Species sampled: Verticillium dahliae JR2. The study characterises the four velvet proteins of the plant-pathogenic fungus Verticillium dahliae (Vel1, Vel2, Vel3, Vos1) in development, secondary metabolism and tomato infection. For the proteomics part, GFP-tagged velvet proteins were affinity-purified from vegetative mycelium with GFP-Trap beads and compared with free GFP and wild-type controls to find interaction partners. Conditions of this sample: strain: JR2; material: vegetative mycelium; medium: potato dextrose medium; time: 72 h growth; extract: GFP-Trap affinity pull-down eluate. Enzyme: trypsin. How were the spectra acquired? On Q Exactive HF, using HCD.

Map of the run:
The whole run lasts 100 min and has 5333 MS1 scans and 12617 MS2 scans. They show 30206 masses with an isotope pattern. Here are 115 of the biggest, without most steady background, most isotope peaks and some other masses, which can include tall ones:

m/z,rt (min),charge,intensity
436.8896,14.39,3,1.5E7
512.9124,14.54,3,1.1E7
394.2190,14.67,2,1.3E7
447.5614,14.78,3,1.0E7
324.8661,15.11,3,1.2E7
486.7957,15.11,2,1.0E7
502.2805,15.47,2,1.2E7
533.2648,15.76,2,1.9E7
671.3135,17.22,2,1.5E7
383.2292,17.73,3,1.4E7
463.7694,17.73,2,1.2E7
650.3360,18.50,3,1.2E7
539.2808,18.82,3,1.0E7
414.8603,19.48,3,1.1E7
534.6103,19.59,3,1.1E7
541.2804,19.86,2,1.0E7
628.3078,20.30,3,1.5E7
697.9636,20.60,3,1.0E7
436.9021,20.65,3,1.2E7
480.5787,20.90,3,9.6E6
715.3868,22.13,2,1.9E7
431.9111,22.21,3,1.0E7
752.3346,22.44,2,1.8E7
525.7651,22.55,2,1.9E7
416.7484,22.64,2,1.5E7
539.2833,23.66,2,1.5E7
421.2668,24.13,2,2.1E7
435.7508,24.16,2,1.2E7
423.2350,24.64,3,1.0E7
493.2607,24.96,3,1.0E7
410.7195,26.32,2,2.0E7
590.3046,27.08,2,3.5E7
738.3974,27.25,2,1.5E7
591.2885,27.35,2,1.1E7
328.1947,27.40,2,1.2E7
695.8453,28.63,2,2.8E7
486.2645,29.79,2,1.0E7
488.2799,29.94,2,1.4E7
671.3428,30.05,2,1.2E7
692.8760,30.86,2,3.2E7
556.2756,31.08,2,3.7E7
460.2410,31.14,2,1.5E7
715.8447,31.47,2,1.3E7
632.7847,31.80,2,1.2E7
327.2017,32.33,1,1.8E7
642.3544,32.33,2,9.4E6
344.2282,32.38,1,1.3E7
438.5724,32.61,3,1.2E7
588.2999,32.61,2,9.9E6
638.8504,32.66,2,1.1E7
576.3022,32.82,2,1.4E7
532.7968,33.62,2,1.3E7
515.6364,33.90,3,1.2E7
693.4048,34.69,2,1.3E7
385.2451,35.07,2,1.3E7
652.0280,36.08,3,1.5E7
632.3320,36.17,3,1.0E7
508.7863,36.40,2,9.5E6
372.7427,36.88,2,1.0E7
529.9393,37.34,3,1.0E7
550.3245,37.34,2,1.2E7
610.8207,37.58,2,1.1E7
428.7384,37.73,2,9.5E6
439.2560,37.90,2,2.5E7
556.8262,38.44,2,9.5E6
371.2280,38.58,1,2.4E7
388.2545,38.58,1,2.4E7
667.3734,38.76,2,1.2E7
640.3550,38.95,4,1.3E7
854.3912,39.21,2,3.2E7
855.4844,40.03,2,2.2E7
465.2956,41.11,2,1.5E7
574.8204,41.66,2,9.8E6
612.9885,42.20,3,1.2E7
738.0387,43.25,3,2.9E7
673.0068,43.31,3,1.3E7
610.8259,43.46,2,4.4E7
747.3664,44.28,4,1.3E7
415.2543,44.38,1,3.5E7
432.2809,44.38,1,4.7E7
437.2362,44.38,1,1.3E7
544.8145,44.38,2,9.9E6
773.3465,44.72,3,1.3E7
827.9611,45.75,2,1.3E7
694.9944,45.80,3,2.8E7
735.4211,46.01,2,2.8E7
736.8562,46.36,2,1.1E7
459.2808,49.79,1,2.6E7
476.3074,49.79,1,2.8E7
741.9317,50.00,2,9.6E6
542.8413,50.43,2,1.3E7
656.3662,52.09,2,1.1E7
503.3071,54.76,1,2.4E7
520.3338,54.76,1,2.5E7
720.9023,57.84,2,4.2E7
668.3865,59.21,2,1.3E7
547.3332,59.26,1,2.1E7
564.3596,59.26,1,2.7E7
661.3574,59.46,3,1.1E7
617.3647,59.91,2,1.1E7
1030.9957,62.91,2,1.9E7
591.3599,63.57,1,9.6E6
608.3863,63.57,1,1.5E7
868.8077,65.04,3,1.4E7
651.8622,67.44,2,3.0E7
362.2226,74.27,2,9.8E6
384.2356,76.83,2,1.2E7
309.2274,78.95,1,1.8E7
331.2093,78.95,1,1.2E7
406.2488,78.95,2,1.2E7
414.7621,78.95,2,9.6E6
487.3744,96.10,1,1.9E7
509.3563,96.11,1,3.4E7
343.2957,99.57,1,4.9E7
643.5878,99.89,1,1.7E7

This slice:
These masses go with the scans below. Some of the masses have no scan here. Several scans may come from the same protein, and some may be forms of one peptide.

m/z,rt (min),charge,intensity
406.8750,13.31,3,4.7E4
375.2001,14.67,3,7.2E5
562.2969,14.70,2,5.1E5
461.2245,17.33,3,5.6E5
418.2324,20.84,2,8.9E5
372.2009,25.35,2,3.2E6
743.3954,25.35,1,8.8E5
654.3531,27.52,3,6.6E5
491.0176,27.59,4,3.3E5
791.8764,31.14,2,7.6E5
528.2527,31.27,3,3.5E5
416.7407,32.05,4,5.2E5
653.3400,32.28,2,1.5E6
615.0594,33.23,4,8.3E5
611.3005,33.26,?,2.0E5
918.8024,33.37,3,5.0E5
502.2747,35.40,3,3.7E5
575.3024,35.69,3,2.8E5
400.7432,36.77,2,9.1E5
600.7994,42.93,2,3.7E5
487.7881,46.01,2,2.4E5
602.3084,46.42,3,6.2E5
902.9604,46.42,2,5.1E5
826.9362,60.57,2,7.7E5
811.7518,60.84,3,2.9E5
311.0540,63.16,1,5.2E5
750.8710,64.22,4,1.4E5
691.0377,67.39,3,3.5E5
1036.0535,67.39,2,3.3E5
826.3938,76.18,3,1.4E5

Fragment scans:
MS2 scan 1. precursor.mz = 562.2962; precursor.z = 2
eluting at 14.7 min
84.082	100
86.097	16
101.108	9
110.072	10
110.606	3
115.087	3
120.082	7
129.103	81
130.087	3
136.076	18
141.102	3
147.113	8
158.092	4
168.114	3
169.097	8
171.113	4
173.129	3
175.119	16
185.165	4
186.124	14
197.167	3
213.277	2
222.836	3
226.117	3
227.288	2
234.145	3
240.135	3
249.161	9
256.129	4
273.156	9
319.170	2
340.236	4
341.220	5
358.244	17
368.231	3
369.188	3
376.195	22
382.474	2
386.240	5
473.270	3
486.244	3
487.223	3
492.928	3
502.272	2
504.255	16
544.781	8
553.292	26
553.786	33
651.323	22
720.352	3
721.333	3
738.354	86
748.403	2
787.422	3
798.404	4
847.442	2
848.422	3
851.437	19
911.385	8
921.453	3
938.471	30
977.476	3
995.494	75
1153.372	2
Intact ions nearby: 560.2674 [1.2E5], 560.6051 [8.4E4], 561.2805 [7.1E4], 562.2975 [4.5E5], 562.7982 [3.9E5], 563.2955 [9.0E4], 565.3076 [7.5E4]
What each peak is: 175.119 (y1 +R); 319.170 (y3 +SG); 376.195 (y4 +G); 504.255 (y5 +Q); 651.323 (y6 +F); 738.354 (y7 +S); 851.437 (y8 +I); 938.471 (y9 +S); 995.494 (y10 +G); 186.124 (b2 +KG); 273.156 (b3 +S); 386.240 (b4 +I); 473.270 (b5 +S); 748.403 (b7 +FQ); 158.092 (y1-17); 486.244 (y5-18); 487.223 (y5-17); 720.352 (y7-18); 721.333 (y7-17); 921.453 (y9-17); 977.476 (y10-18); 168.114 (b2-18); 169.097 (b2-17); 256.129 (b3-17); 368.231 (b4-18); 101.108 (a1); 358.244 (a4); 553.292 (prec-18^2); 553.786 (prec-17^2); 84.082 (imm K-17); 86.097 (imm L/I); 120.082 (imm F)
ID: KGSISFQGSGR (0.99)
Source protein: DJ-1/PfpI domain-containing protein (BJF96_g2356, A0AA45APF2)

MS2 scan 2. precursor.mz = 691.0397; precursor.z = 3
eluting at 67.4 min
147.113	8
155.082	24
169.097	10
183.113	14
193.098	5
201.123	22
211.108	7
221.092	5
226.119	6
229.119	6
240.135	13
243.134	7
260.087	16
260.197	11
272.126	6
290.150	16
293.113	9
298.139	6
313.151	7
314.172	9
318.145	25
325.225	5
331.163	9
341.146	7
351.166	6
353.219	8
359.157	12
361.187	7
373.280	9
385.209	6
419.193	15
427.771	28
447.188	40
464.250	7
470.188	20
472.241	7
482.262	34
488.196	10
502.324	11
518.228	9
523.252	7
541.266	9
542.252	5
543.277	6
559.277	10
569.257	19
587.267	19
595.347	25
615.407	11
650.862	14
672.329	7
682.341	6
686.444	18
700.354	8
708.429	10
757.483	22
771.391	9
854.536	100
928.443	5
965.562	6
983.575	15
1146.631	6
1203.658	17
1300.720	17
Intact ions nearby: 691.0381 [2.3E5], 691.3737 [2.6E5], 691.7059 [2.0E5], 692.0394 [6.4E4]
What each peak is: 147.113 (y1 +K); 260.197 (y2 +L); 373.280 (y3 +I); 502.324 (y4 +E); 615.407 (y5 +L); 686.444 (y6 +A); 757.483 (y7 +A); 854.536 (y8 +P); 427.771 (y8^2); 983.575 (y9 +E); 1146.631 (y10 +Y); 1203.658 (y11 +G); 1300.720 (y12 +P); 650.862 (y12^2); 229.119 (b2 +EV); 488.196 (b5 +SDG); 587.267 (b6 +V); 700.354 (b7 +I); 771.391 (b8 +A); 965.562 (y9-18); 211.108 (b2-18); 298.139 (b3-18); 470.188 (b5-18); 569.257 (b6-18); 682.341 (b7-18); 201.123 (a2); 155.082 (int(PG)); 169.097 (int(AP)); 193.098 (int(GY-28)); 221.092 (int(GY)); 226.119 (int(APG)); 240.135 (int(PAA)); 243.134 (int(LE)); 260.087 (int(SDG)); 272.126 (int(DGV)); 293.113 (int(YE)); 314.172 (int(ALE)); 318.145 (int(PGY)); 353.219 (int(PAAL)); 359.157 (int(VSDG)); 385.209 (int(DGVI)); 447.188 (int(PGYE)); 482.262 (int(PAALE)); 595.347 (int(PAALEI))
ID: EVSDGVIAPGYEPAALEILK (0.99)
Source protein: MGS-like domain-containing protein (BJF96_g4752, A0A2J8CVR0)

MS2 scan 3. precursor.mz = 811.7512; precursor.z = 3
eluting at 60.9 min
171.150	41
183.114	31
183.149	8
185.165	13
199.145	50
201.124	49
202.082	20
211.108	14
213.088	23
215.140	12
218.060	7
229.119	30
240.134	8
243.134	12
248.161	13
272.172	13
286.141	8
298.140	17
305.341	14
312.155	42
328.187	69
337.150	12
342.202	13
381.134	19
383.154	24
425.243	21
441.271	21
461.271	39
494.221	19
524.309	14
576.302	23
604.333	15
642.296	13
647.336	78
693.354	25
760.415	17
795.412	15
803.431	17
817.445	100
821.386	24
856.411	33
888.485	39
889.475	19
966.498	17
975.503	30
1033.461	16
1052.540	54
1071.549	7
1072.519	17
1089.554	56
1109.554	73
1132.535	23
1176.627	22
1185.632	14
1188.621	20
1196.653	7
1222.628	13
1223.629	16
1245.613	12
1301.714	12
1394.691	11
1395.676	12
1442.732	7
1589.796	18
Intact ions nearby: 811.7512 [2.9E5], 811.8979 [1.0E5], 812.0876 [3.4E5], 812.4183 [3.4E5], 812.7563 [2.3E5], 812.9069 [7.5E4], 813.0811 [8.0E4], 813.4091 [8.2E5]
What each peak is: 461.271 (y4); 576.302 (y5 +D); 647.336 (y6 +A); 760.415 (y7 +I); 817.445 (y8 +G); 888.485 (y9 +A); 975.503 (y10 +S); 1089.554 (y11 +N); 1188.621 (y12 +V); 1301.714 (y13 +L); 199.145 (b2 +VV); 328.187 (b3 +E); 441.271 (b4 +L); 604.333 (b5 +Y); 821.386 (b7 +GC[+57.0215]); 1033.461 (b9 +PD); 1132.535 (b10 +V); 1245.613 (b11 +L); 1071.549 (y11-18); 1072.519 (y11-17); 1109.554 (y21-17^2); 171.150 (a2); 201.124 (int(VE-28)); 202.082 (int(NS)); 211.108 (int(VE-18)); 213.088 (int(PD)); 215.140 (int(EL-28)); 218.060 (int(GC[+57.0215])); 229.119 (int(VE)); 243.134 (int(EL)); 312.155 (int(PDV)); 342.202 (int(VEL)); 425.243 (int(PDVL)); 524.309 (int(PDVLV))
ID: VVELYGC[+57.0215]PDVLVNSAGIADSNIK (0.99)
Source protein: D-arabinitol 2-dehydrogenase (BJF96_g2772, A0A2J8CWY0)

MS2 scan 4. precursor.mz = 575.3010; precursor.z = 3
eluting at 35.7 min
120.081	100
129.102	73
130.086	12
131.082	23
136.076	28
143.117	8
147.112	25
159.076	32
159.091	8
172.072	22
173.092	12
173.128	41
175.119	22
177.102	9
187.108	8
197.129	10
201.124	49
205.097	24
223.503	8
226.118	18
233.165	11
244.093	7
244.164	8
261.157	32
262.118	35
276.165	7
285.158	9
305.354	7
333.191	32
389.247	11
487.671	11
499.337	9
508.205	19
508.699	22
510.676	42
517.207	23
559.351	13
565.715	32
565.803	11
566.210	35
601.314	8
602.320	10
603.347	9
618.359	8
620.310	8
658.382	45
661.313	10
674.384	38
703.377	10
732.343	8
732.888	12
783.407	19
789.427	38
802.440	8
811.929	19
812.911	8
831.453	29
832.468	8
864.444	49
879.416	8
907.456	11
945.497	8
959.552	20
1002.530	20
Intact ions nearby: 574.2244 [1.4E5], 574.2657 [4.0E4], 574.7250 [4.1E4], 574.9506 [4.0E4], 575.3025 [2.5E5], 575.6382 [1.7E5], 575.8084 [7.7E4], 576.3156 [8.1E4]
What each peak is: 147.112 (y1 +K); 261.157 (y2 +N); 131.082 (y2^2); 603.347 (y5 +TQL); 831.453 (y7 +DL); 959.552 (y8 +K); 618.359 (y10^2 +YL); 783.407 (y13^2 +SNE); 811.929 (y14^2 +G); 159.076 (b2 +TG); 129.102 (y1-18); 130.086 (y1-17); 136.076 (imm Y)
ID: TGSNEYLKDLTQLNK (0.99)
Source protein: Alpha-1,4 glucan phosphorylase (VDGE_08981, A0A444S5B1)

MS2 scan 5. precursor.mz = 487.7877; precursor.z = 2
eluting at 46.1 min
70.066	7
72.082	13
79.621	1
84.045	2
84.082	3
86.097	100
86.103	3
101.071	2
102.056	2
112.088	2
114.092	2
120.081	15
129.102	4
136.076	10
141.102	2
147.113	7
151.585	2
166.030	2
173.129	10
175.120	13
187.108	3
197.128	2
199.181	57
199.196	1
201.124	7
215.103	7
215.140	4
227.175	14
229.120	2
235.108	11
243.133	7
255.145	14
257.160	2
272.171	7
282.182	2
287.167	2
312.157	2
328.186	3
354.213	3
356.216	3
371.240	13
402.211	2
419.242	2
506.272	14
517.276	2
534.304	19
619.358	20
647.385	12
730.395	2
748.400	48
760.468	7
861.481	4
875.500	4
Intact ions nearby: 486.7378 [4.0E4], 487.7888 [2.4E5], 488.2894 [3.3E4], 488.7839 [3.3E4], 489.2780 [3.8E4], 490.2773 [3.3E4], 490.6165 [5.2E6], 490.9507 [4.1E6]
What each peak is: 175.120 (y1 +R); 272.171 (y2 +P); 419.242 (y3 +F); 506.272 (y4 +S); 619.358 (y5 +L); 748.400 (y6 +E); 861.481 (y7 +I); 227.175 (b2 +II); 356.216 (b3 +E); 255.145 (y2-17); 402.211 (y3-17); 730.395 (y6-18); 199.181 (a2); 173.129 (int(LS-28)); 201.124 (int(LS)); 215.140 (int(IE-28)); 235.108 (int(SF)); 243.133 (int(IE)); 70.066 (imm P); 84.045 (imm E-18); 86.097 (imm L/I); 102.056 (imm E); 112.088 (imm R-17); 120.081 (imm F)
ID: IIELSFPR (0.99)
Source protein: Importin N-terminal domain-containing protein (BJF96_g10137, A0AA45AH76)

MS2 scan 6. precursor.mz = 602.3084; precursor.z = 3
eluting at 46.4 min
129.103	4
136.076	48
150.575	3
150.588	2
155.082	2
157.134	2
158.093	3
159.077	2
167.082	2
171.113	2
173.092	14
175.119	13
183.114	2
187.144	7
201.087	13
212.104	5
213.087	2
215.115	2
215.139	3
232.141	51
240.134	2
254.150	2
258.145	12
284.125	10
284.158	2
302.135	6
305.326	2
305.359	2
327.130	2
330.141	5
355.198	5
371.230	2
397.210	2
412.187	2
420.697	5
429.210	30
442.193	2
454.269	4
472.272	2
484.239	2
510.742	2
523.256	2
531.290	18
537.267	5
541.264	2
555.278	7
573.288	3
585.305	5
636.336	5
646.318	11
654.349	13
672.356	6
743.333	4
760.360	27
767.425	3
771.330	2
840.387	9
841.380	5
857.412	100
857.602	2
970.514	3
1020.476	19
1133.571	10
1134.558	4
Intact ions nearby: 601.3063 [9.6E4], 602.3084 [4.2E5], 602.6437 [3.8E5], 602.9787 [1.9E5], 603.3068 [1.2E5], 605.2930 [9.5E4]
What each peak is: 175.119 (y1 +R); 531.290 (y4 +NLE); 646.318 (y5 +D); 760.360 (y6 +N); 857.412 (y7 +P); 429.210 (y7^2); 1020.476 (y8 +Y); 510.742 (y8^2); 201.087 (b2 +AE); 302.135 (b3 +T); 573.288 (b6 +ISA); 672.356 (b7 +V); 158.093 (y1-17); 743.333 (y6-17); 840.387 (y7-17); 420.697 (y7-17^2); 284.125 (b3-18); 397.210 (b4-18); 484.239 (b5-18); 555.278 (b6-18); 654.349 (b7-18); 767.425 (b8-18); 173.092 (a2); 159.077 (int(SA)); 171.113 (int(AV)); 187.144 (int(TI-28)); 212.104 (int(PN)); 215.139 (int(TI)); 240.134 (int(SAV-18)); 258.145 (int(SAV)); 327.130 (int(PND)); 371.230 (int(ISAV)); 136.076 (imm Y)
ID: AETISAVLYPNDNLER (0.99)
Source protein: Alpha-1,4 glucan phosphorylase (VDGE_08981, A0A444S5B1)

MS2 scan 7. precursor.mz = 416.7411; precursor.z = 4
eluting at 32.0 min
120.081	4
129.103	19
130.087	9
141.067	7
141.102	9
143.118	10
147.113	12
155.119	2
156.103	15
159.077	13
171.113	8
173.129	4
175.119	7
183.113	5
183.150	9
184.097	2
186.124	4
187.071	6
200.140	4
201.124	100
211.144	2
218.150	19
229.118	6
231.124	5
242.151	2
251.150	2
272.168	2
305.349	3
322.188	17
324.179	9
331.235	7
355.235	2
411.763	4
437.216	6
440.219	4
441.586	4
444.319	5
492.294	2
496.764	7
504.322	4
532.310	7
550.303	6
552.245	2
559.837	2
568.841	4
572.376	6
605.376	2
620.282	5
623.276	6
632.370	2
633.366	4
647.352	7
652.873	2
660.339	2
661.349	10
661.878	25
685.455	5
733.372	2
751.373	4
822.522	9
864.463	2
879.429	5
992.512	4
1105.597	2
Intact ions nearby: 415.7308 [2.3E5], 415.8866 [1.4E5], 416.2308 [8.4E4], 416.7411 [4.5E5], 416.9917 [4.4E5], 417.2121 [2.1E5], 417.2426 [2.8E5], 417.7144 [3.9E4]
What each peak is: 147.113 (y1 +K); 218.150 (y2 +A); 331.235 (y3 +I); 444.319 (y4 +I); 572.376 (y5 +Q); 685.455 (y6 +I); 822.522 (y7 +H); 411.763 (y7^2); 504.322 (y9^2 +GK); 568.841 (y10^2 +E); 633.366 (y11^2 +E); 661.878 (y12^2 +G); 441.586 (y12^3); 229.118 (b2 +DI); 129.103 (y1-18); 130.087 (y1-17); 200.140 (y2-18); 559.837 (y10-18^2); 652.873 (y12-18^2); 201.124 (a2); 143.118 (int(LG-28)); 159.077 (int(GE-28)); 171.113 (int(LG)); 186.124 (int(GK)); 187.071 (int(GE)); 242.151 (int(IQ)); 251.150 (int(HI)); 355.235 (int(IQI)); 492.294 (int(HIQI))
ID: DILGEEGKHIQIIAK (0.99)
Source protein: Pyruvate kinase (BJF96_g1219, A0A2J8CF38)

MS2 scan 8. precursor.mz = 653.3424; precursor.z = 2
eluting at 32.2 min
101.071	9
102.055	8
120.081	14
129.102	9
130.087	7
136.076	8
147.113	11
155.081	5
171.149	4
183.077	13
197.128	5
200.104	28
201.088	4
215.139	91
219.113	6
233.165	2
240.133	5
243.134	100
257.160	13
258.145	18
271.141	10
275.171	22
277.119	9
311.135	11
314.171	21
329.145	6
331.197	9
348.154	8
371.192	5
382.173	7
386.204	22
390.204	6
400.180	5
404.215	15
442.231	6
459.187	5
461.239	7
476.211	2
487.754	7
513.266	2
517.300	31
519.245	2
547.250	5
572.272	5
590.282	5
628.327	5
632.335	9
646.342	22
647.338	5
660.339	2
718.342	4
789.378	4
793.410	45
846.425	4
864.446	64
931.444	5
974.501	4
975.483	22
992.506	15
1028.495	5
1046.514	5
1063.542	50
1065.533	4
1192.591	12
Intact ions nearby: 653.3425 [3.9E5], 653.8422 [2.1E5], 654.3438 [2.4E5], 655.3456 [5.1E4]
What each peak is: 147.113 (y1 +K); 275.171 (y2 +Q); 404.215 (y3 +E); 517.300 (y4 +L); 646.342 (y5 +E); 793.410 (y6 +F); 864.446 (y7 +A); 992.506 (y8 +Q); 1063.542 (y9 +A); 1192.591 (y10 +E); 243.134 (b2 +LE); 314.171 (b3 +A); 442.231 (b4 +Q); 513.266 (b5 +A); 660.339 (b6 +F); 789.378 (b7 +E); 129.102 (y1-18); 130.087 (y1-17); 257.160 (y2-18); 258.145 (y2-17); 386.204 (y3-18); 628.327 (y5-18); 974.501 (y8-18); 975.483 (y8-17); 487.754 (y8-18^2); 1046.514 (y9-17); 215.139 (a2); 183.077 (int(EA-18)); 200.104 (int(AQ)); 201.088 (int(EA)); 219.113 (int(AF)); 271.141 (int(AQA)); 277.119 (int(FE)); 311.135 (int(EAQ-18)); 329.145 (int(EAQ)); 348.154 (int(AFE)); 371.192 (int(LEQ)); 390.204 (int(FEL)); 400.180 (int(EAQA)); 461.239 (int(AFEL)); 476.211 (int(QAFE)); 519.245 (int(FELE)); 101.071 (imm Q); 102.055 (imm E); 120.081 (imm F)
ID: LEAQAFELEQK (0.99)
Source protein: ATP synthase subunit 4 (BJF96_g2123, A0A2J8DAR9)

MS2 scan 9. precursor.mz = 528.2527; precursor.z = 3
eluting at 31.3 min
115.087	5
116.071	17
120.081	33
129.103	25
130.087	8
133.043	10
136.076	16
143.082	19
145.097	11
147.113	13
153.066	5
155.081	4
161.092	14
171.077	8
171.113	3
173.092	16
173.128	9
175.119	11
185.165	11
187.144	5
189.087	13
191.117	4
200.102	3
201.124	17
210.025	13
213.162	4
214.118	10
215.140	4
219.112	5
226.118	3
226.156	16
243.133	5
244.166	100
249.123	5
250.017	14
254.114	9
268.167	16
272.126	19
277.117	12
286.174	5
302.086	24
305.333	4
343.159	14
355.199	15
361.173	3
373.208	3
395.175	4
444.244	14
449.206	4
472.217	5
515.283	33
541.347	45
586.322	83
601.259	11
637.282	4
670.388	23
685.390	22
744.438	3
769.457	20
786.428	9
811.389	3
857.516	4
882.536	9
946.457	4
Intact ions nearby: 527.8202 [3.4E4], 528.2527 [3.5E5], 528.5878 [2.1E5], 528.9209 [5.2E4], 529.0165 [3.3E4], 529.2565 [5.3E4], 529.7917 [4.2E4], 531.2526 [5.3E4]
What each peak is: 147.113 (y1 +K); 244.166 (y2 +P); 373.208 (y3 +E); 444.244 (y4 +A); 515.283 (y5 +A); 586.322 (y6 +A); 685.390 (y7 +V); 786.428 (y8 +T); 946.457 (y9 +C[+57.0215]); 189.087 (b2 +ST); 361.173 (b4 +TA); 637.282 (b6 +FE); 129.103 (y1-18); 130.087 (y1-17); 226.156 (y2-18); 355.199 (y3-18); 171.077 (b2-18); 272.126 (b3-18); 343.159 (b4-18); 161.092 (a2); 115.087 (int(AA-28)); 143.082 (int(AA)); 145.097 (int(TA-28)); 155.081 (int(TA-18)); 171.113 (int(VA)); 173.092 (int(TA)); 173.128 (int(TV-28)); 191.117 (int(AF-28)); 201.124 (int(TV)); 214.118 (int(AAA)); 219.112 (int(AF)); 249.123 (int(FE-28)); 277.117 (int(FE)); 449.206 (int(TAFE)); 120.081 (imm F); 133.043 (imm C(cam))
ID: STTAFEC[+57.0215]TVAAAEPK (0.99)
Source protein: DJ-1/PfpI domain-containing protein (BJF96_g2356, A0AA45APF2)

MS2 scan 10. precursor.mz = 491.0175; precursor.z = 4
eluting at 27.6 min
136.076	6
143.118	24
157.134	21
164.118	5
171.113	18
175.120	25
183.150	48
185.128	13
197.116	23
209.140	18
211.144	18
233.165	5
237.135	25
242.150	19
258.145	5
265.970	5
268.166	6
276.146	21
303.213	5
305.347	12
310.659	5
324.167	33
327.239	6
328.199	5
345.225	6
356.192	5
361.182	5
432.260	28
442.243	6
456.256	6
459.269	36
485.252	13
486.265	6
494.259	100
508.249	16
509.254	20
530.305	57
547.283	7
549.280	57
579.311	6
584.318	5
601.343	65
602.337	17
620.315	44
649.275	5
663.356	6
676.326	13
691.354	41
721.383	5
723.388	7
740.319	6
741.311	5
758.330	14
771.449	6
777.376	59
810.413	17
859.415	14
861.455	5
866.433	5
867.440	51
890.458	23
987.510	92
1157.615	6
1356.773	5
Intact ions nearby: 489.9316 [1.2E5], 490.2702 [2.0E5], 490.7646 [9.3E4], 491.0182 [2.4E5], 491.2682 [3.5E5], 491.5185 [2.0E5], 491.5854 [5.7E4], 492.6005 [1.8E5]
What each peak is: 303.213 (y2 +RK); 432.260 (y3 +E); 547.283 (y4 +D); 676.326 (y5 +E); 777.376 (y6 +T); 890.458 (y7 +L); 987.510 (y8 +P); 494.259 (y8^2); 1157.615 (y10 +GI); 579.311 (y10^2); 237.135 (b2 +HV); 324.167 (b3 +S); 549.280 (b6 +PAG); 620.315 (b7 +A); 310.659 (b7^2); 691.354 (b8 +A); 861.455 (b10 +IG); 485.252 (y8-18^2); 209.140 (a2); 663.356 (a8); 143.118 (int(IG-28)); 157.134 (int(AI-28)); 171.113 (int(IG)); 183.150 (int(IP-28)); 185.128 (int(AI)); 211.144 (int(IP)); 242.150 (int(AIG)); 268.166 (int(GIP))
ID: HVSPAGAAIGIPLTEDERK (0.99)
Source protein: MGS-like domain-containing protein (BJF96_g4752, A0A2J8CVR0)

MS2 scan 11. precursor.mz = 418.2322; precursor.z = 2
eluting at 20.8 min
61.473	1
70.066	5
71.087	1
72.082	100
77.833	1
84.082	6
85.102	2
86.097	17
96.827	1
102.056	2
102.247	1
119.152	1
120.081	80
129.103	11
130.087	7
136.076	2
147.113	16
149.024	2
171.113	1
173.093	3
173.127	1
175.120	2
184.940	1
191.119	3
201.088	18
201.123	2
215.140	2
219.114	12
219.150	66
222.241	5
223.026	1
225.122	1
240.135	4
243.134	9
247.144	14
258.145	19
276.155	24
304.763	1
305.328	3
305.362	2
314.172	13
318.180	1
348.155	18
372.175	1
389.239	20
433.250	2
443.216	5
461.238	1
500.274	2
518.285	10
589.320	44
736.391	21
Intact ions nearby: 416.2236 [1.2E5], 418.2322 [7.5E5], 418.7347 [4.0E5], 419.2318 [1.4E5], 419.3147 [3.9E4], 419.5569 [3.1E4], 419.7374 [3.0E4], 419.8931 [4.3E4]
What each peak is: 147.113 (y1 +K); 276.155 (y2 +E); 389.239 (y3 +I); 518.285 (y4 +E); 589.320 (y5 +A); 736.391 (y6 +F); 247.144 (b2 +VF); 318.180 (b3 +A); 129.103 (y1-18); 130.087 (y1-17); 258.145 (y2-18); 500.274 (y4-18); 219.150 (a2); 173.093 (int(AE-28)); 191.119 (int(FA-28)); 201.088 (int(AE)); 215.140 (int(EI-28)); 219.114 (int(FA)); 225.122 (int(EI-18)); 243.134 (int(EI)); 314.172 (int(AEI)); 348.155 (int(FAE)); 372.175 (int(EIE)); 443.216 (int(AEIE)); 461.238 (int(FAEI)); 72.082 (imm V); 84.082 (imm K-17); 86.097 (imm L/I); 102.056 (imm E); 120.081 (imm F)
ID: VFAEIEK (0.99)
Source protein: Alpha-1,4 glucan phosphorylase (VDGE_08981, A0A444S5B1)

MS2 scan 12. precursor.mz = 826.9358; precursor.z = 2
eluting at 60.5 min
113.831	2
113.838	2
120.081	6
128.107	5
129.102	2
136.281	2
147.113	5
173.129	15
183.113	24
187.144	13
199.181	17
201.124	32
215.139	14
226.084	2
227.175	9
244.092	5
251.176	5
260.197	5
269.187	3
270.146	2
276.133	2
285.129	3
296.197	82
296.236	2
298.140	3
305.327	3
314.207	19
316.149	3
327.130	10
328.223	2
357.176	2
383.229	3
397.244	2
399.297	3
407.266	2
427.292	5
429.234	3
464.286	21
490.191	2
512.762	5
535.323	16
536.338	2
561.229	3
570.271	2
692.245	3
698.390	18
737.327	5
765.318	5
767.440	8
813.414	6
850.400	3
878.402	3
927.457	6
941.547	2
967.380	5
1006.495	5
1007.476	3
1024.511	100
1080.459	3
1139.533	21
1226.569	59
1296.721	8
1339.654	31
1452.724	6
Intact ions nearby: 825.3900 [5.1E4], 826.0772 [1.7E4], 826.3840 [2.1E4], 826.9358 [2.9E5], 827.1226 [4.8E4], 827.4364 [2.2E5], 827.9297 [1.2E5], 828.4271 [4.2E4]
What each peak is: 147.113 (y1 +K); 260.197 (y2 +L); 407.266 (y3 +F); 464.286 (y4 +G); 535.323 (y5 +A); 698.390 (y6 +Y); 813.414 (y7 +D); 927.457 (y8 +N); 1024.511 (y9 +P); 512.762 (y9^2); 1139.533 (y10 +D); 570.271 (y10^2); 1226.569 (y11 +S); 1339.654 (y12 +L); 201.124 (b2 +VT); 314.207 (b3 +I); 427.292 (b4 +L); 129.102 (y1-18); 1006.495 (y9-18); 1007.476 (y9-17); 183.113 (b2-18); 296.197 (b3-18); 173.129 (a2); 399.297 (a4); 187.144 (int(TI-28)); 199.181 (int(IL-28)); 215.139 (int(TI)); 227.175 (int(IL)); 276.133 (int(AGF)); 298.140 (int(LSD-18)); 316.149 (int(LSD)); 327.130 (int(DPN)); 328.223 (int(TIL)); 429.234 (int(ILSD)); 490.191 (int(PNDY)); 561.229 (int(PNDYA)); 120.081 (imm F)
ID: VTILSDPNDYAGFLK (0.99)
Source protein: MGS-like domain-containing protein (BJF96_g4752, A0A2J8CVR0)

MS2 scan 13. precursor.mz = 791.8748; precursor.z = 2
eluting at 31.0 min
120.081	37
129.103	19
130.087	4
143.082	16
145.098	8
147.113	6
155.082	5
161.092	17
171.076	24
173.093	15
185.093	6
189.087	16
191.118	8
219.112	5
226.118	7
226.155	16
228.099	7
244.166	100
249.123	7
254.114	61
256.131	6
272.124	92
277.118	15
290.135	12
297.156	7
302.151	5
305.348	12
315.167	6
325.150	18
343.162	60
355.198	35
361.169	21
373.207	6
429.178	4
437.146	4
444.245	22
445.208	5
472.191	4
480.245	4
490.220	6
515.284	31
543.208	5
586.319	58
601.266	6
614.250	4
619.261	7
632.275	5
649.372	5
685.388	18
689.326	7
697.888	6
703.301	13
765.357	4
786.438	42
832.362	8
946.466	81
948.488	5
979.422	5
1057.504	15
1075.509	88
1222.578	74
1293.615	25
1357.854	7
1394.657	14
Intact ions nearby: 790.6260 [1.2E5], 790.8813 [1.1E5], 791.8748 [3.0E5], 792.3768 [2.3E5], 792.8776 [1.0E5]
Same neutral mass as scan 9, in a different charge state and at about the same time. Shared peaks include scan 9's y2, y3, y4, y5, y6, y7, y8 and y9.
What each peak is: 147.113 (y1 +K); 244.166 (y2 +P); 373.207 (y3 +E); 444.245 (y4 +A); 515.284 (y5 +A); 586.319 (y6 +A); 685.388 (y7 +V); 786.438 (y8 +T); 946.466 (y9 +C[+57.0215]); 1075.509 (y10 +E); 1222.578 (y11 +F); 1293.615 (y12 +A); 1394.657 (y13 +T); 189.087 (b2 +ST); 290.135 (b3 +T); 361.169 (b4 +A); 129.103 (y1-18); 130.087 (y1-17); 226.155 (y2-18); 355.198 (y3-18); 1057.504 (y10-18); 689.326 (y13-17^2); 171.076 (b2-18); 272.124 (b3-18); 343.162 (b4-18); 979.422 (b9-18); 161.092 (a2); 143.082 (int(AA)); 145.098 (int(TA-28)); 155.082 (int(TA-18)); 173.093 (int(TA)); 191.118 (int(AF-28)); 219.112 (int(AF)); 249.123 (int(FE-28)); 277.118 (int(FE)); 437.146 (int(FEC[+57.0215])); 120.081 (imm F)
ID: STTAFEC[+57.0215]TVAAAEPK (0.99)
Source protein: DJ-1/PfpI domain-containing protein (BJF96_g2356, A0AA45APF2)

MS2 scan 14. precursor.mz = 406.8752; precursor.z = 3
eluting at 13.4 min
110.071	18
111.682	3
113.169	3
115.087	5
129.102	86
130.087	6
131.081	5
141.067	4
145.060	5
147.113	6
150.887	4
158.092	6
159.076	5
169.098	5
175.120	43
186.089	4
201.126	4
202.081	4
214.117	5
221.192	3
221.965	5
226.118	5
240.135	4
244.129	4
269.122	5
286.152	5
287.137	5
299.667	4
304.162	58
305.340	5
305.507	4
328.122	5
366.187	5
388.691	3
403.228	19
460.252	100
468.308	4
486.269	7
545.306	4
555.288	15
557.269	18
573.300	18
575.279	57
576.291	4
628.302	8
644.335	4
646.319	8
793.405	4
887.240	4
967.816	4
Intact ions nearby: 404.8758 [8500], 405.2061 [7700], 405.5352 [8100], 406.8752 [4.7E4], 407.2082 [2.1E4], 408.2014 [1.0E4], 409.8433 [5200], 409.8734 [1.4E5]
What each peak is: 175.120 (y1 +R); 304.162 (y2 +E); 403.228 (y3 +V); 460.252 (y4 +G); 575.279 (y5 +D); 646.319 (y6 +A); 486.269 (b5); 573.300 (b6 +S); 644.335 (b7 +A); 158.092 (y1-17); 286.152 (y2-18); 287.137 (y2-17); 557.269 (y5-18); 628.302 (y6-18); 555.288 (b6-18); 545.306 (a6); 131.081 (int(SA-28)); 141.067 (int(SA-18)); 145.060 (int(SG)); 159.076 (int(SA)); 202.081 (int(NS)); 214.117 (int(VN))
ID: KVNSGSADGVER (0.99)
Source protein: HMA domain-containing protein (BJF96_g4090, A0A2J8FG10)

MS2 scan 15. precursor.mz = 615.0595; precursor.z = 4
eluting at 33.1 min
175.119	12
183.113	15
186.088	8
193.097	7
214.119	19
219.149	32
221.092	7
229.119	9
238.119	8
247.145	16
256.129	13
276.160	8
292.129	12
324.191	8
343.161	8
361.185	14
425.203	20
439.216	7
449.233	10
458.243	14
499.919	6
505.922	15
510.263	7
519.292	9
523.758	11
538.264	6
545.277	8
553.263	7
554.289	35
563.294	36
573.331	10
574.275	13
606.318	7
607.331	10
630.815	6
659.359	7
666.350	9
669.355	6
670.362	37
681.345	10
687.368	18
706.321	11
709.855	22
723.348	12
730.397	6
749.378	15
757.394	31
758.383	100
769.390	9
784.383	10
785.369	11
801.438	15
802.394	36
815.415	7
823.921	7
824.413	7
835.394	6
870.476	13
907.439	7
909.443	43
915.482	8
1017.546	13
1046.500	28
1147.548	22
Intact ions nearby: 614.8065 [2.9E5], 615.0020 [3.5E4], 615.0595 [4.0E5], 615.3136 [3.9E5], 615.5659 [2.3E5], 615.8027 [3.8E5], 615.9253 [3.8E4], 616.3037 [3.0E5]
What each peak is: none made
ID: no peptide assigned

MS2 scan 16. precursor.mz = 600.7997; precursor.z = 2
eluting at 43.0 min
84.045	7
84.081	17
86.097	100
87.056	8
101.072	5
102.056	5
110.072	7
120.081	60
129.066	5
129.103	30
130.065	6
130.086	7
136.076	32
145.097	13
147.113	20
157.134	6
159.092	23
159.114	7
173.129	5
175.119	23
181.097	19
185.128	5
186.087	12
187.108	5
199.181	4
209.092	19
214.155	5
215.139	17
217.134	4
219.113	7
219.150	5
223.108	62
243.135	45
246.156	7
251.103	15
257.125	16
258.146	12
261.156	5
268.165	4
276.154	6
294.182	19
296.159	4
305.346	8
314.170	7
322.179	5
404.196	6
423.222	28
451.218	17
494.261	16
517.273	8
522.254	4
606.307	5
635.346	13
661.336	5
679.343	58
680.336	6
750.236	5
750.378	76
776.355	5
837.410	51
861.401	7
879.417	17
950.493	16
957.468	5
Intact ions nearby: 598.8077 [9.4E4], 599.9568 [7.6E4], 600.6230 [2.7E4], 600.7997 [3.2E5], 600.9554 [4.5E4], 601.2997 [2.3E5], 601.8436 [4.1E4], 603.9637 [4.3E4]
What each peak is: 147.113 (y1 +K); 276.154 (y2 +E); 423.222 (y3 +F); 494.261 (y4 +A); 679.343 (y6 +GQ); 750.378 (y7 +A); 879.417 (y8 +E); 209.092 (b2 +[-17.0265]-QP); 322.179 (b3 +L); 451.218 (b4 +E); 522.254 (b5 +A); 129.103 (y1-18); 130.086 (y1-17); 258.146 (y2-18); 661.336 (y6-18); 861.401 (y8-18); 84.045 (a1); 181.097 (a2); 294.182 (a3); 129.066 (int(AG)); 186.087 (int(GQ)); 215.139 (int(LE-28)); 219.113 (int(AF)); 243.135 (int(LE)); 257.125 (int(AGQ)); 296.159 (int(LEA-18)); 314.170 (int(LEA)); 404.196 (int(GQAF)); 84.081 (imm K-17); 86.097 (imm L/I); 101.072 (imm Q); 102.056 (imm E); 120.081 (imm F)
ID: [-17.0265]-QPLEAGQAFEK (0.99)
Source protein: Alpha-soluble NSF attachment protein (BJF96_g7936, A0A2J8BVI0)

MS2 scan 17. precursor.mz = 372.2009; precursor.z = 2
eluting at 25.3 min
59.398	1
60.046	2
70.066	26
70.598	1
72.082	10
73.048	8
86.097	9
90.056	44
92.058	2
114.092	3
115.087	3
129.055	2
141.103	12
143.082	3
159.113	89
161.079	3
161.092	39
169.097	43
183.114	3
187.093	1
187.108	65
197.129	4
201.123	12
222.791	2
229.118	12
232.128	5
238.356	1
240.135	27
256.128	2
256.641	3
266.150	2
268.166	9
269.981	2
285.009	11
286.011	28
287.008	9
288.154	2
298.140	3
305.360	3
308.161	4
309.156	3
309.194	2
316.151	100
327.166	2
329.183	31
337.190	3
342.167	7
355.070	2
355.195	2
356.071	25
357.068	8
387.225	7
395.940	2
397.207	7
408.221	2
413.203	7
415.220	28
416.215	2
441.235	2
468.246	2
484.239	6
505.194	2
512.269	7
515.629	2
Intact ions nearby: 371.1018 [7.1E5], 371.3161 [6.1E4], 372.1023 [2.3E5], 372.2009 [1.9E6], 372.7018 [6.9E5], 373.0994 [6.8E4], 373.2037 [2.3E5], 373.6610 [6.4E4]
What each peak is: 90.056 (y1 +A); 161.092 (y2 +A); 232.128 (y3 +A); 329.183 (y4 +P); 187.108 (b2 +SV); 316.151 (b3 +E); 415.220 (b4 +V); 512.269 (b5 +P); 143.082 (y2-18); 169.097 (b2-18); 298.140 (b3-18); 397.207 (b4-18); 60.046 (a1); 159.113 (a2); 288.154 (a3); 387.225 (a4); 197.129 (int(VP)); 201.123 (int(VE-28)); 229.118 (int(VE)); 240.135 (int(PAA)); 268.166 (int(VPA)); 70.066 (imm P); 72.082 (imm V)
ID: SVEVPAAA (0.99)
Source protein: HMA domain-containing protein (BJF96_g4090, A0A2J8FG10)

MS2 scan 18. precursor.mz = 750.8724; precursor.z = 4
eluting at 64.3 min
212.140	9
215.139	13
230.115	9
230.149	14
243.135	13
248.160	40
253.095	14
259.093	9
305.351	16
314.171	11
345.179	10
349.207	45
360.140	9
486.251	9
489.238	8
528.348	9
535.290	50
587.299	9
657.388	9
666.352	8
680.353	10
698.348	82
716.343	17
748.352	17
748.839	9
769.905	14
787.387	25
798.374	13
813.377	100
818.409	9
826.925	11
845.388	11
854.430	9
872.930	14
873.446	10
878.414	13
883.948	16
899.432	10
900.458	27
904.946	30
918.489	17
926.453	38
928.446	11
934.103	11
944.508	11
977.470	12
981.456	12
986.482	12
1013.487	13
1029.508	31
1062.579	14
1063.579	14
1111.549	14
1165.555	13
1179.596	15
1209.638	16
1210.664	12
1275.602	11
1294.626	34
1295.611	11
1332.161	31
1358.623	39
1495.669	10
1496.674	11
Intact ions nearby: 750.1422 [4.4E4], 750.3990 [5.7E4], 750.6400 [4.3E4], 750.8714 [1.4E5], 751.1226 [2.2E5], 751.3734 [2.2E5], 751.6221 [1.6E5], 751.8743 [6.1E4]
What each peak is: none made
ID: unknown

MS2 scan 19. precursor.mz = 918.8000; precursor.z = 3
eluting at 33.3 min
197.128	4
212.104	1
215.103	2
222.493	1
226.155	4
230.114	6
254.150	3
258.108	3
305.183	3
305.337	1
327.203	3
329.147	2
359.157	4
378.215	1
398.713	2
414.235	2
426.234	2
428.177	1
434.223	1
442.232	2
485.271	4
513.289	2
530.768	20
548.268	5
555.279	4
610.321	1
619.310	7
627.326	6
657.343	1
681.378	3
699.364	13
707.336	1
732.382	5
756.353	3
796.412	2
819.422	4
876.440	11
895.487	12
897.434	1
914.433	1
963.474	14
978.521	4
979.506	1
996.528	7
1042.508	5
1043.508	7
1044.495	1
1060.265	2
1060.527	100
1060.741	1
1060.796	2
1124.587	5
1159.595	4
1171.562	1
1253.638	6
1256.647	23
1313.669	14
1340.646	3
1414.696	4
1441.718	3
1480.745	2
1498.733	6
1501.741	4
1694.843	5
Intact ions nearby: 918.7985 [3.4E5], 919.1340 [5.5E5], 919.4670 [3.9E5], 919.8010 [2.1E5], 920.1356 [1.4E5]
What each peak is: 305.183 (y3 +SAK); 434.223 (y4 +E); 548.268 (y5 +N); 619.310 (y6 +A); 732.382 (y7 +L); 819.422 (y8 +S); 876.440 (y9 +G); 963.474 (y10 +S); 1060.527 (y11 +P); 530.768 (y11^2); 1159.595 (y12 +V); 1256.647 (y13 +P); 1313.669 (y14 +G); 657.343 (y14^2); 1414.696 (y15 +T); 1501.741 (y16 +S); 215.103 (b2 +VD); 699.364 (b7); 796.412 (b8 +P); 398.713 (b8^2); 895.487 (b9 +V); 996.528 (b10 +T); 1124.587 (b11 +Q); 1253.638 (b12 +E); 627.326 (b12^2); 1441.718 (b14 +ST); 1498.733 (b15 +G); 1694.843 (b17 +PV); 1042.508 (y11-18); 1043.508 (y11-17); 610.321 (b6-18); 978.521 (b10-18); 979.506 (b10-17); 1480.745 (b15-18); 197.128 (int(PV)); 212.104 (int(TQ-18)); 230.114 (int(TQ)); 254.150 (int(GPV)); 258.108 (int(QE)); 329.147 (int(PSGS)); 359.157 (int(TQE)); 414.235 (int(DLGK)); 426.234 (int(PVTQ)); 442.232 (int(PSGSL)); 555.279 (int(PVTQE))
ID: VDLGKDAPVTQESTGPVPSGSLANESAK (0.99)
Source protein: Uncharacterized protein (BJF96_g9217, A0AA44WB42)

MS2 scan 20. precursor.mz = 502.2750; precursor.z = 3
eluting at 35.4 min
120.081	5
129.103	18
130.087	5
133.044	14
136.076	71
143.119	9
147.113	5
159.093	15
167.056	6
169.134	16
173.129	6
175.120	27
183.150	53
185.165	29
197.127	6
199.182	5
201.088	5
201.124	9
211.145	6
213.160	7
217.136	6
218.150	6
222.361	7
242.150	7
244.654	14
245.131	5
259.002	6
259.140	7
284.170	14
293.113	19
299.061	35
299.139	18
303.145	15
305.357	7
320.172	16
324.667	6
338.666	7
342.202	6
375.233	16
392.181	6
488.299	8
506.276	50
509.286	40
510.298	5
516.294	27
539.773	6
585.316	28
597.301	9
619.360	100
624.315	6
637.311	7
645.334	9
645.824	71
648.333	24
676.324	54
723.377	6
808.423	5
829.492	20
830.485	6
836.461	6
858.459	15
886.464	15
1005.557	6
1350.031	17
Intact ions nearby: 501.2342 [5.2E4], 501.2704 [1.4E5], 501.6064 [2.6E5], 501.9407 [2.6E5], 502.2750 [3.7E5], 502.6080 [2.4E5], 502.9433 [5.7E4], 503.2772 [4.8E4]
What each peak is: 175.120 (y1 +R); 375.233 (y3 +VT); 506.276 (y4 +M); 619.360 (y5 +L); 829.492 (y7 +PI); 320.172 (b2 +YR); 516.294 (b4 +PV); 676.324 (b5 +C[+57.0215]); 338.666 (b5^2); 886.464 (b7 +PI); 259.140 (y2-17); 245.131 (y4-17^2); 303.145 (b2-17); 488.299 (a4); 648.333 (a5); 133.044 (imm C(cam)); 136.076 (imm Y)
ID: YRPVC[+57.0215]PILMVTR (0.99)
Source protein: Pyruvate kinase (BJF96_g1219, A0A2J8CF38)
Apparently also in the isolation window: YYEVILVDPQHK [z=3] - 147.113 (y1); 284.170 (y2); 509.286 (y4); 624.315 (y5); 723.377 (y6); 836.461 (y7)

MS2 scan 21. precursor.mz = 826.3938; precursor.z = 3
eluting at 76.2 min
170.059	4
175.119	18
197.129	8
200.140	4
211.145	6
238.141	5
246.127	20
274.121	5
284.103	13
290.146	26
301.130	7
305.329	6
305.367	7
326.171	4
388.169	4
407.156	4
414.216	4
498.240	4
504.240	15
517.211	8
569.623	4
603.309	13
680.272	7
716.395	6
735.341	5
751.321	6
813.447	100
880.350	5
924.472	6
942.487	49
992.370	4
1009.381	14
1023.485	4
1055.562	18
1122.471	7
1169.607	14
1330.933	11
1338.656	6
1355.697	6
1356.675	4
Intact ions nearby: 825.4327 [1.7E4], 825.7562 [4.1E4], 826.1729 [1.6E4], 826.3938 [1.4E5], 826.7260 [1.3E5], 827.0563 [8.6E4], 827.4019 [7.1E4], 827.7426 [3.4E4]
What each peak is: 175.119 (y1 +R); 290.146 (y2 +D); 504.240 (y4 +VD); 603.309 (y5 +V); 716.395 (y6 +L); 813.447 (y7 +P); 942.487 (y8 +E); 1055.562 (y9 +I); 1169.607 (y10 +N); 1355.697 (y11 +W); 274.121 (b2 +C[+57.0215]I); 388.169 (b3 +N); 517.211 (b4 +E); 680.272 (b5 +Y); 751.321 (b6 +A); 880.350 (b7 +E); 1009.381 (b8 +E); 1122.471 (b9 +I); 924.472 (y8-18); 1338.656 (y11-17); 992.370 (b8-17); 246.127 (a2); 211.145 (int(PL)); 301.130 (int(WN)); 407.156 (int(NEY)); 414.216 (int(IWN))
ID: C[+57.0215]INEYAEEIWNIEPLVVDDR (0.99)
Source protein: Alpha-1,4 glucan phosphorylase (VDGE_08981, A0A444S5B1)

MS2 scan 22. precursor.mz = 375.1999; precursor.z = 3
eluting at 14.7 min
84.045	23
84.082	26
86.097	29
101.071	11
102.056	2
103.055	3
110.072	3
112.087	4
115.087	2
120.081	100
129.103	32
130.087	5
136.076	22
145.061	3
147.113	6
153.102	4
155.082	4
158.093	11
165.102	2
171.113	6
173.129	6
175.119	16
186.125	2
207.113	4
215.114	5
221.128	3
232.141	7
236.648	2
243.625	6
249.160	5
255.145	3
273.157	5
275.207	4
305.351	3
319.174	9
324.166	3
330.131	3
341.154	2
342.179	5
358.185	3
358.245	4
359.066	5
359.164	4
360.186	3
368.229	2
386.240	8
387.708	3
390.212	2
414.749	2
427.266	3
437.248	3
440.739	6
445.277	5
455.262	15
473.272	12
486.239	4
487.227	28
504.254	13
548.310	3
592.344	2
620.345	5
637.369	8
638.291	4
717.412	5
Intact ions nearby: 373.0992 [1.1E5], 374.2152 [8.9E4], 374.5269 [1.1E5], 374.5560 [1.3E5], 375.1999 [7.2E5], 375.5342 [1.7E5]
The same neutral mass as scan 1, at another charge and at about the same time. Shared peaks include scan 1's b2, b3, b4, b5, y1, y3 and y5.
What each peak is: 175.119 (y1 +R); 232.141 (y2 +G); 319.174 (y3 +S); 504.254 (y5 +QG); 186.125 (b2 +KG); 273.157 (b3 +S); 386.240 (b4 +I); 473.272 (b5 +S); 620.345 (b6 +F); 158.093 (y1-17); 215.114 (y2-17); 358.185 (y4-18); 359.164 (y4-17); 486.239 (y5-18); 487.227 (y5-17); 243.625 (y5-18^2); 255.145 (b3-18); 368.229 (b4-18); 455.262 (b5-18); 358.245 (a4); 445.277 (a5); 592.344 (a6); 145.061 (int(GS)); 84.045 (imm Q-17); 84.082 (imm K-17); 86.097 (imm L/I); 101.071 (imm Q); 112.087 (imm R-17); 120.081 (imm F)
ID: KGSISFQGSGR (0.99)
Source protein: DJ-1/PfpI domain-containing protein (BJF96_g2356, A0AA45APF2)

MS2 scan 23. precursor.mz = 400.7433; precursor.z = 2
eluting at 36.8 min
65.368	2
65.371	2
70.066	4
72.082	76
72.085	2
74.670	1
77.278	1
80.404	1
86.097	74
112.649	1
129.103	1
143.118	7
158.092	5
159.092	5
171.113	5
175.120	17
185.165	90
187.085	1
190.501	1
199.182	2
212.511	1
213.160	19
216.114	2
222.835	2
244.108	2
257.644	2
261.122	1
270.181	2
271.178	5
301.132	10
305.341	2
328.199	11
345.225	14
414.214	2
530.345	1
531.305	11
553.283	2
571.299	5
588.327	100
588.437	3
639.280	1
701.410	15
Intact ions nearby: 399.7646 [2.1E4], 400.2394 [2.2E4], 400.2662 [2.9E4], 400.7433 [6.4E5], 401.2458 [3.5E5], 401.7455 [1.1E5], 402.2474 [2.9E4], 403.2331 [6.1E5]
What each peak is: 175.120 (y1 +R); 345.225 (y3 +GL); 531.305 (y4 +W); 588.327 (y5 +G); 701.410 (y6 +L); 213.160 (b2 +VL); 270.181 (b3 +G); 158.092 (y1-17); 271.178 (y2-17); 328.199 (y3-17); 257.644 (y4-17^2); 571.299 (y5-17); 185.165 (a2); 143.118 (int(LG-28)); 171.113 (int(LG)); 216.114 (int(GW-28)); 244.108 (int(GW)); 301.132 (int(GWG)); 414.214 (int(LGWG)); 72.082 (imm V); 86.097 (imm L/I); 159.092 (imm W)
ID: VLGWGLR (0.99)
Source protein: Pyrroloquinoline quinone-dependent pyranose dehydrogenase beta-propeller domain-containing protein (BJF96_g5713, A0AA45ALM6)

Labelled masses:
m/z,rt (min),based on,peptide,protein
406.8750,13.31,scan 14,KVNSGSADGVER,HMA domain-containing protein (A0A2J8FG10)
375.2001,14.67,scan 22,KGSISFQGSGR,DJ-1/PfpI domain-containing protein (A0AA45APF2)
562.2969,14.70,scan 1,KGSISFQGSGR,DJ-1/PfpI domain-containing protein (A0AA45APF2)
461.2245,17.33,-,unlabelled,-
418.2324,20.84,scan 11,VFAEIEK,"Alpha-1,4 glucan phosphorylase (A0A444S5B1)"
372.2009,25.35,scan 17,SVEVPAAA,HMA domain-containing protein (A0A2J8FG10)
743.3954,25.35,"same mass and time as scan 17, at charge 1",SVEVPAAA,HMA domain-containing protein (A0A2J8FG10)
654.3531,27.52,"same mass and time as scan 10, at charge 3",HVSPAGAAIGIPLTEDERK,MGS-like domain-containing protein (A0A2J8CVR0)
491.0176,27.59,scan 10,HVSPAGAAIGIPLTEDERK,MGS-like domain-containing protein (A0A2J8CVR0)
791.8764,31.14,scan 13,STTAFEC[+57.0215]TVAAAEPK,DJ-1/PfpI domain-containing protein (A0AA45APF2)
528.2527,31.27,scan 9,STTAFEC[+57.0215]TVAAAEPK,DJ-1/PfpI domain-containing protein (A0AA45APF2)
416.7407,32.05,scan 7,DILGEEGKHIQIIAK,Pyruvate kinase (A0A2J8CF38)
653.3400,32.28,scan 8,LEAQAFELEQK,ATP synthase subunit 4 (A0A2J8DAR9)
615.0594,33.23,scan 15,unlabelled,-
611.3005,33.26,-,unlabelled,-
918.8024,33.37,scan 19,VDLGKDAPVTQESTGPVPSGSLANESAK,Uncharacterized protein (A0AA44WB42)
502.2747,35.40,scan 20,YRPVC[+57.0215]PILMVTR,Pyruvate kinase (A0A2J8CF38)
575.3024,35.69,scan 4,TGSNEYLKDLTQLNK,"Alpha-1,4 glucan phosphorylase (A0A444S5B1)"
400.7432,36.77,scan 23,VLGWGLR,Pyrroloquinoline quinone-dependent pyranose dehydrogenase beta-propeller domain-containing protein (A0AA45ALM6)
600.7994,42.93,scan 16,[-17.0265]-QPLEAGQAFEK,Alpha-soluble NSF attachment protein (A0A2J8BVI0)
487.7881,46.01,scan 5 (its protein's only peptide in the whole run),IIELSFPR,Importin N-terminal domain-containing protein (A0AA45AH76) (rests on one peptide)
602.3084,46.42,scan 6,AETISAVLYPNDNLER,"Alpha-1,4 glucan phosphorylase (A0A444S5B1)"
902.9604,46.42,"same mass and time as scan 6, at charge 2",AETISAVLYPNDNLER,"Alpha-1,4 glucan phosphorylase (A0A444S5B1)"
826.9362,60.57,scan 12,VTILSDPNDYAGFLK,MGS-like domain-containing protein (A0A2J8CVR0)
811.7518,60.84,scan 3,VVELYGC[+57.0215]PDVLVNSAGIADSNIK,D-arabinitol 2-dehydrogenase (A0A2J8CWY0)
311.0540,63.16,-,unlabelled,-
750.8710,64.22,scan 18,unlabelled,-
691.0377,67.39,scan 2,EVSDGVIAPGYEPAALEILK,MGS-like domain-containing protein (A0A2J8CVR0)
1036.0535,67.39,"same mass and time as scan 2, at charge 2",EVSDGVIAPGYEPAALEILK,MGS-like domain-containing protein (A0A2J8CVR0)
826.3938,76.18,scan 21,C[+57.0215]INEYAEEIWNIEPLVVDDR,"Alpha-1,4 glucan phosphorylase (A0A444S5B1)"

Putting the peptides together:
- Scans 1, 9, 13 and 22: 2 peptides of DJ-1/PfpI domain-containing protein (BJF96_g2356, A0AA45APF2). These scans cover residues 45-59 and 213-223 of its 288 residues.
- Scans 2, 10 and 12: 3 peptides of MGS-like domain-containing protein (BJF96_g4752, A0A2J8CVR0). These scans cover residues 142-156, 265-283 and 335-354 of its 594 residues.
- Scans 4, 6, 11 and 21: 4 peptides of Alpha-1,4 glucan phosphorylase (VDGE_08981, A0A444S5B1). These scans cover residues 375-390, 603-617, 839-845 and 913-932 of its 932 residues.
- Scans 7 and 20: 2 peptides of Pyruvate kinase (BJF96_g1219, A0A2J8CF38). These scans cover residues 239-253 and 427-438 of its 527 residues.
- Scans 14 and 17: 2 peptides of HMA domain-containing protein (BJF96_g4090, A0A2J8FG10). These scans cover residues 66-85 of its 85 residues.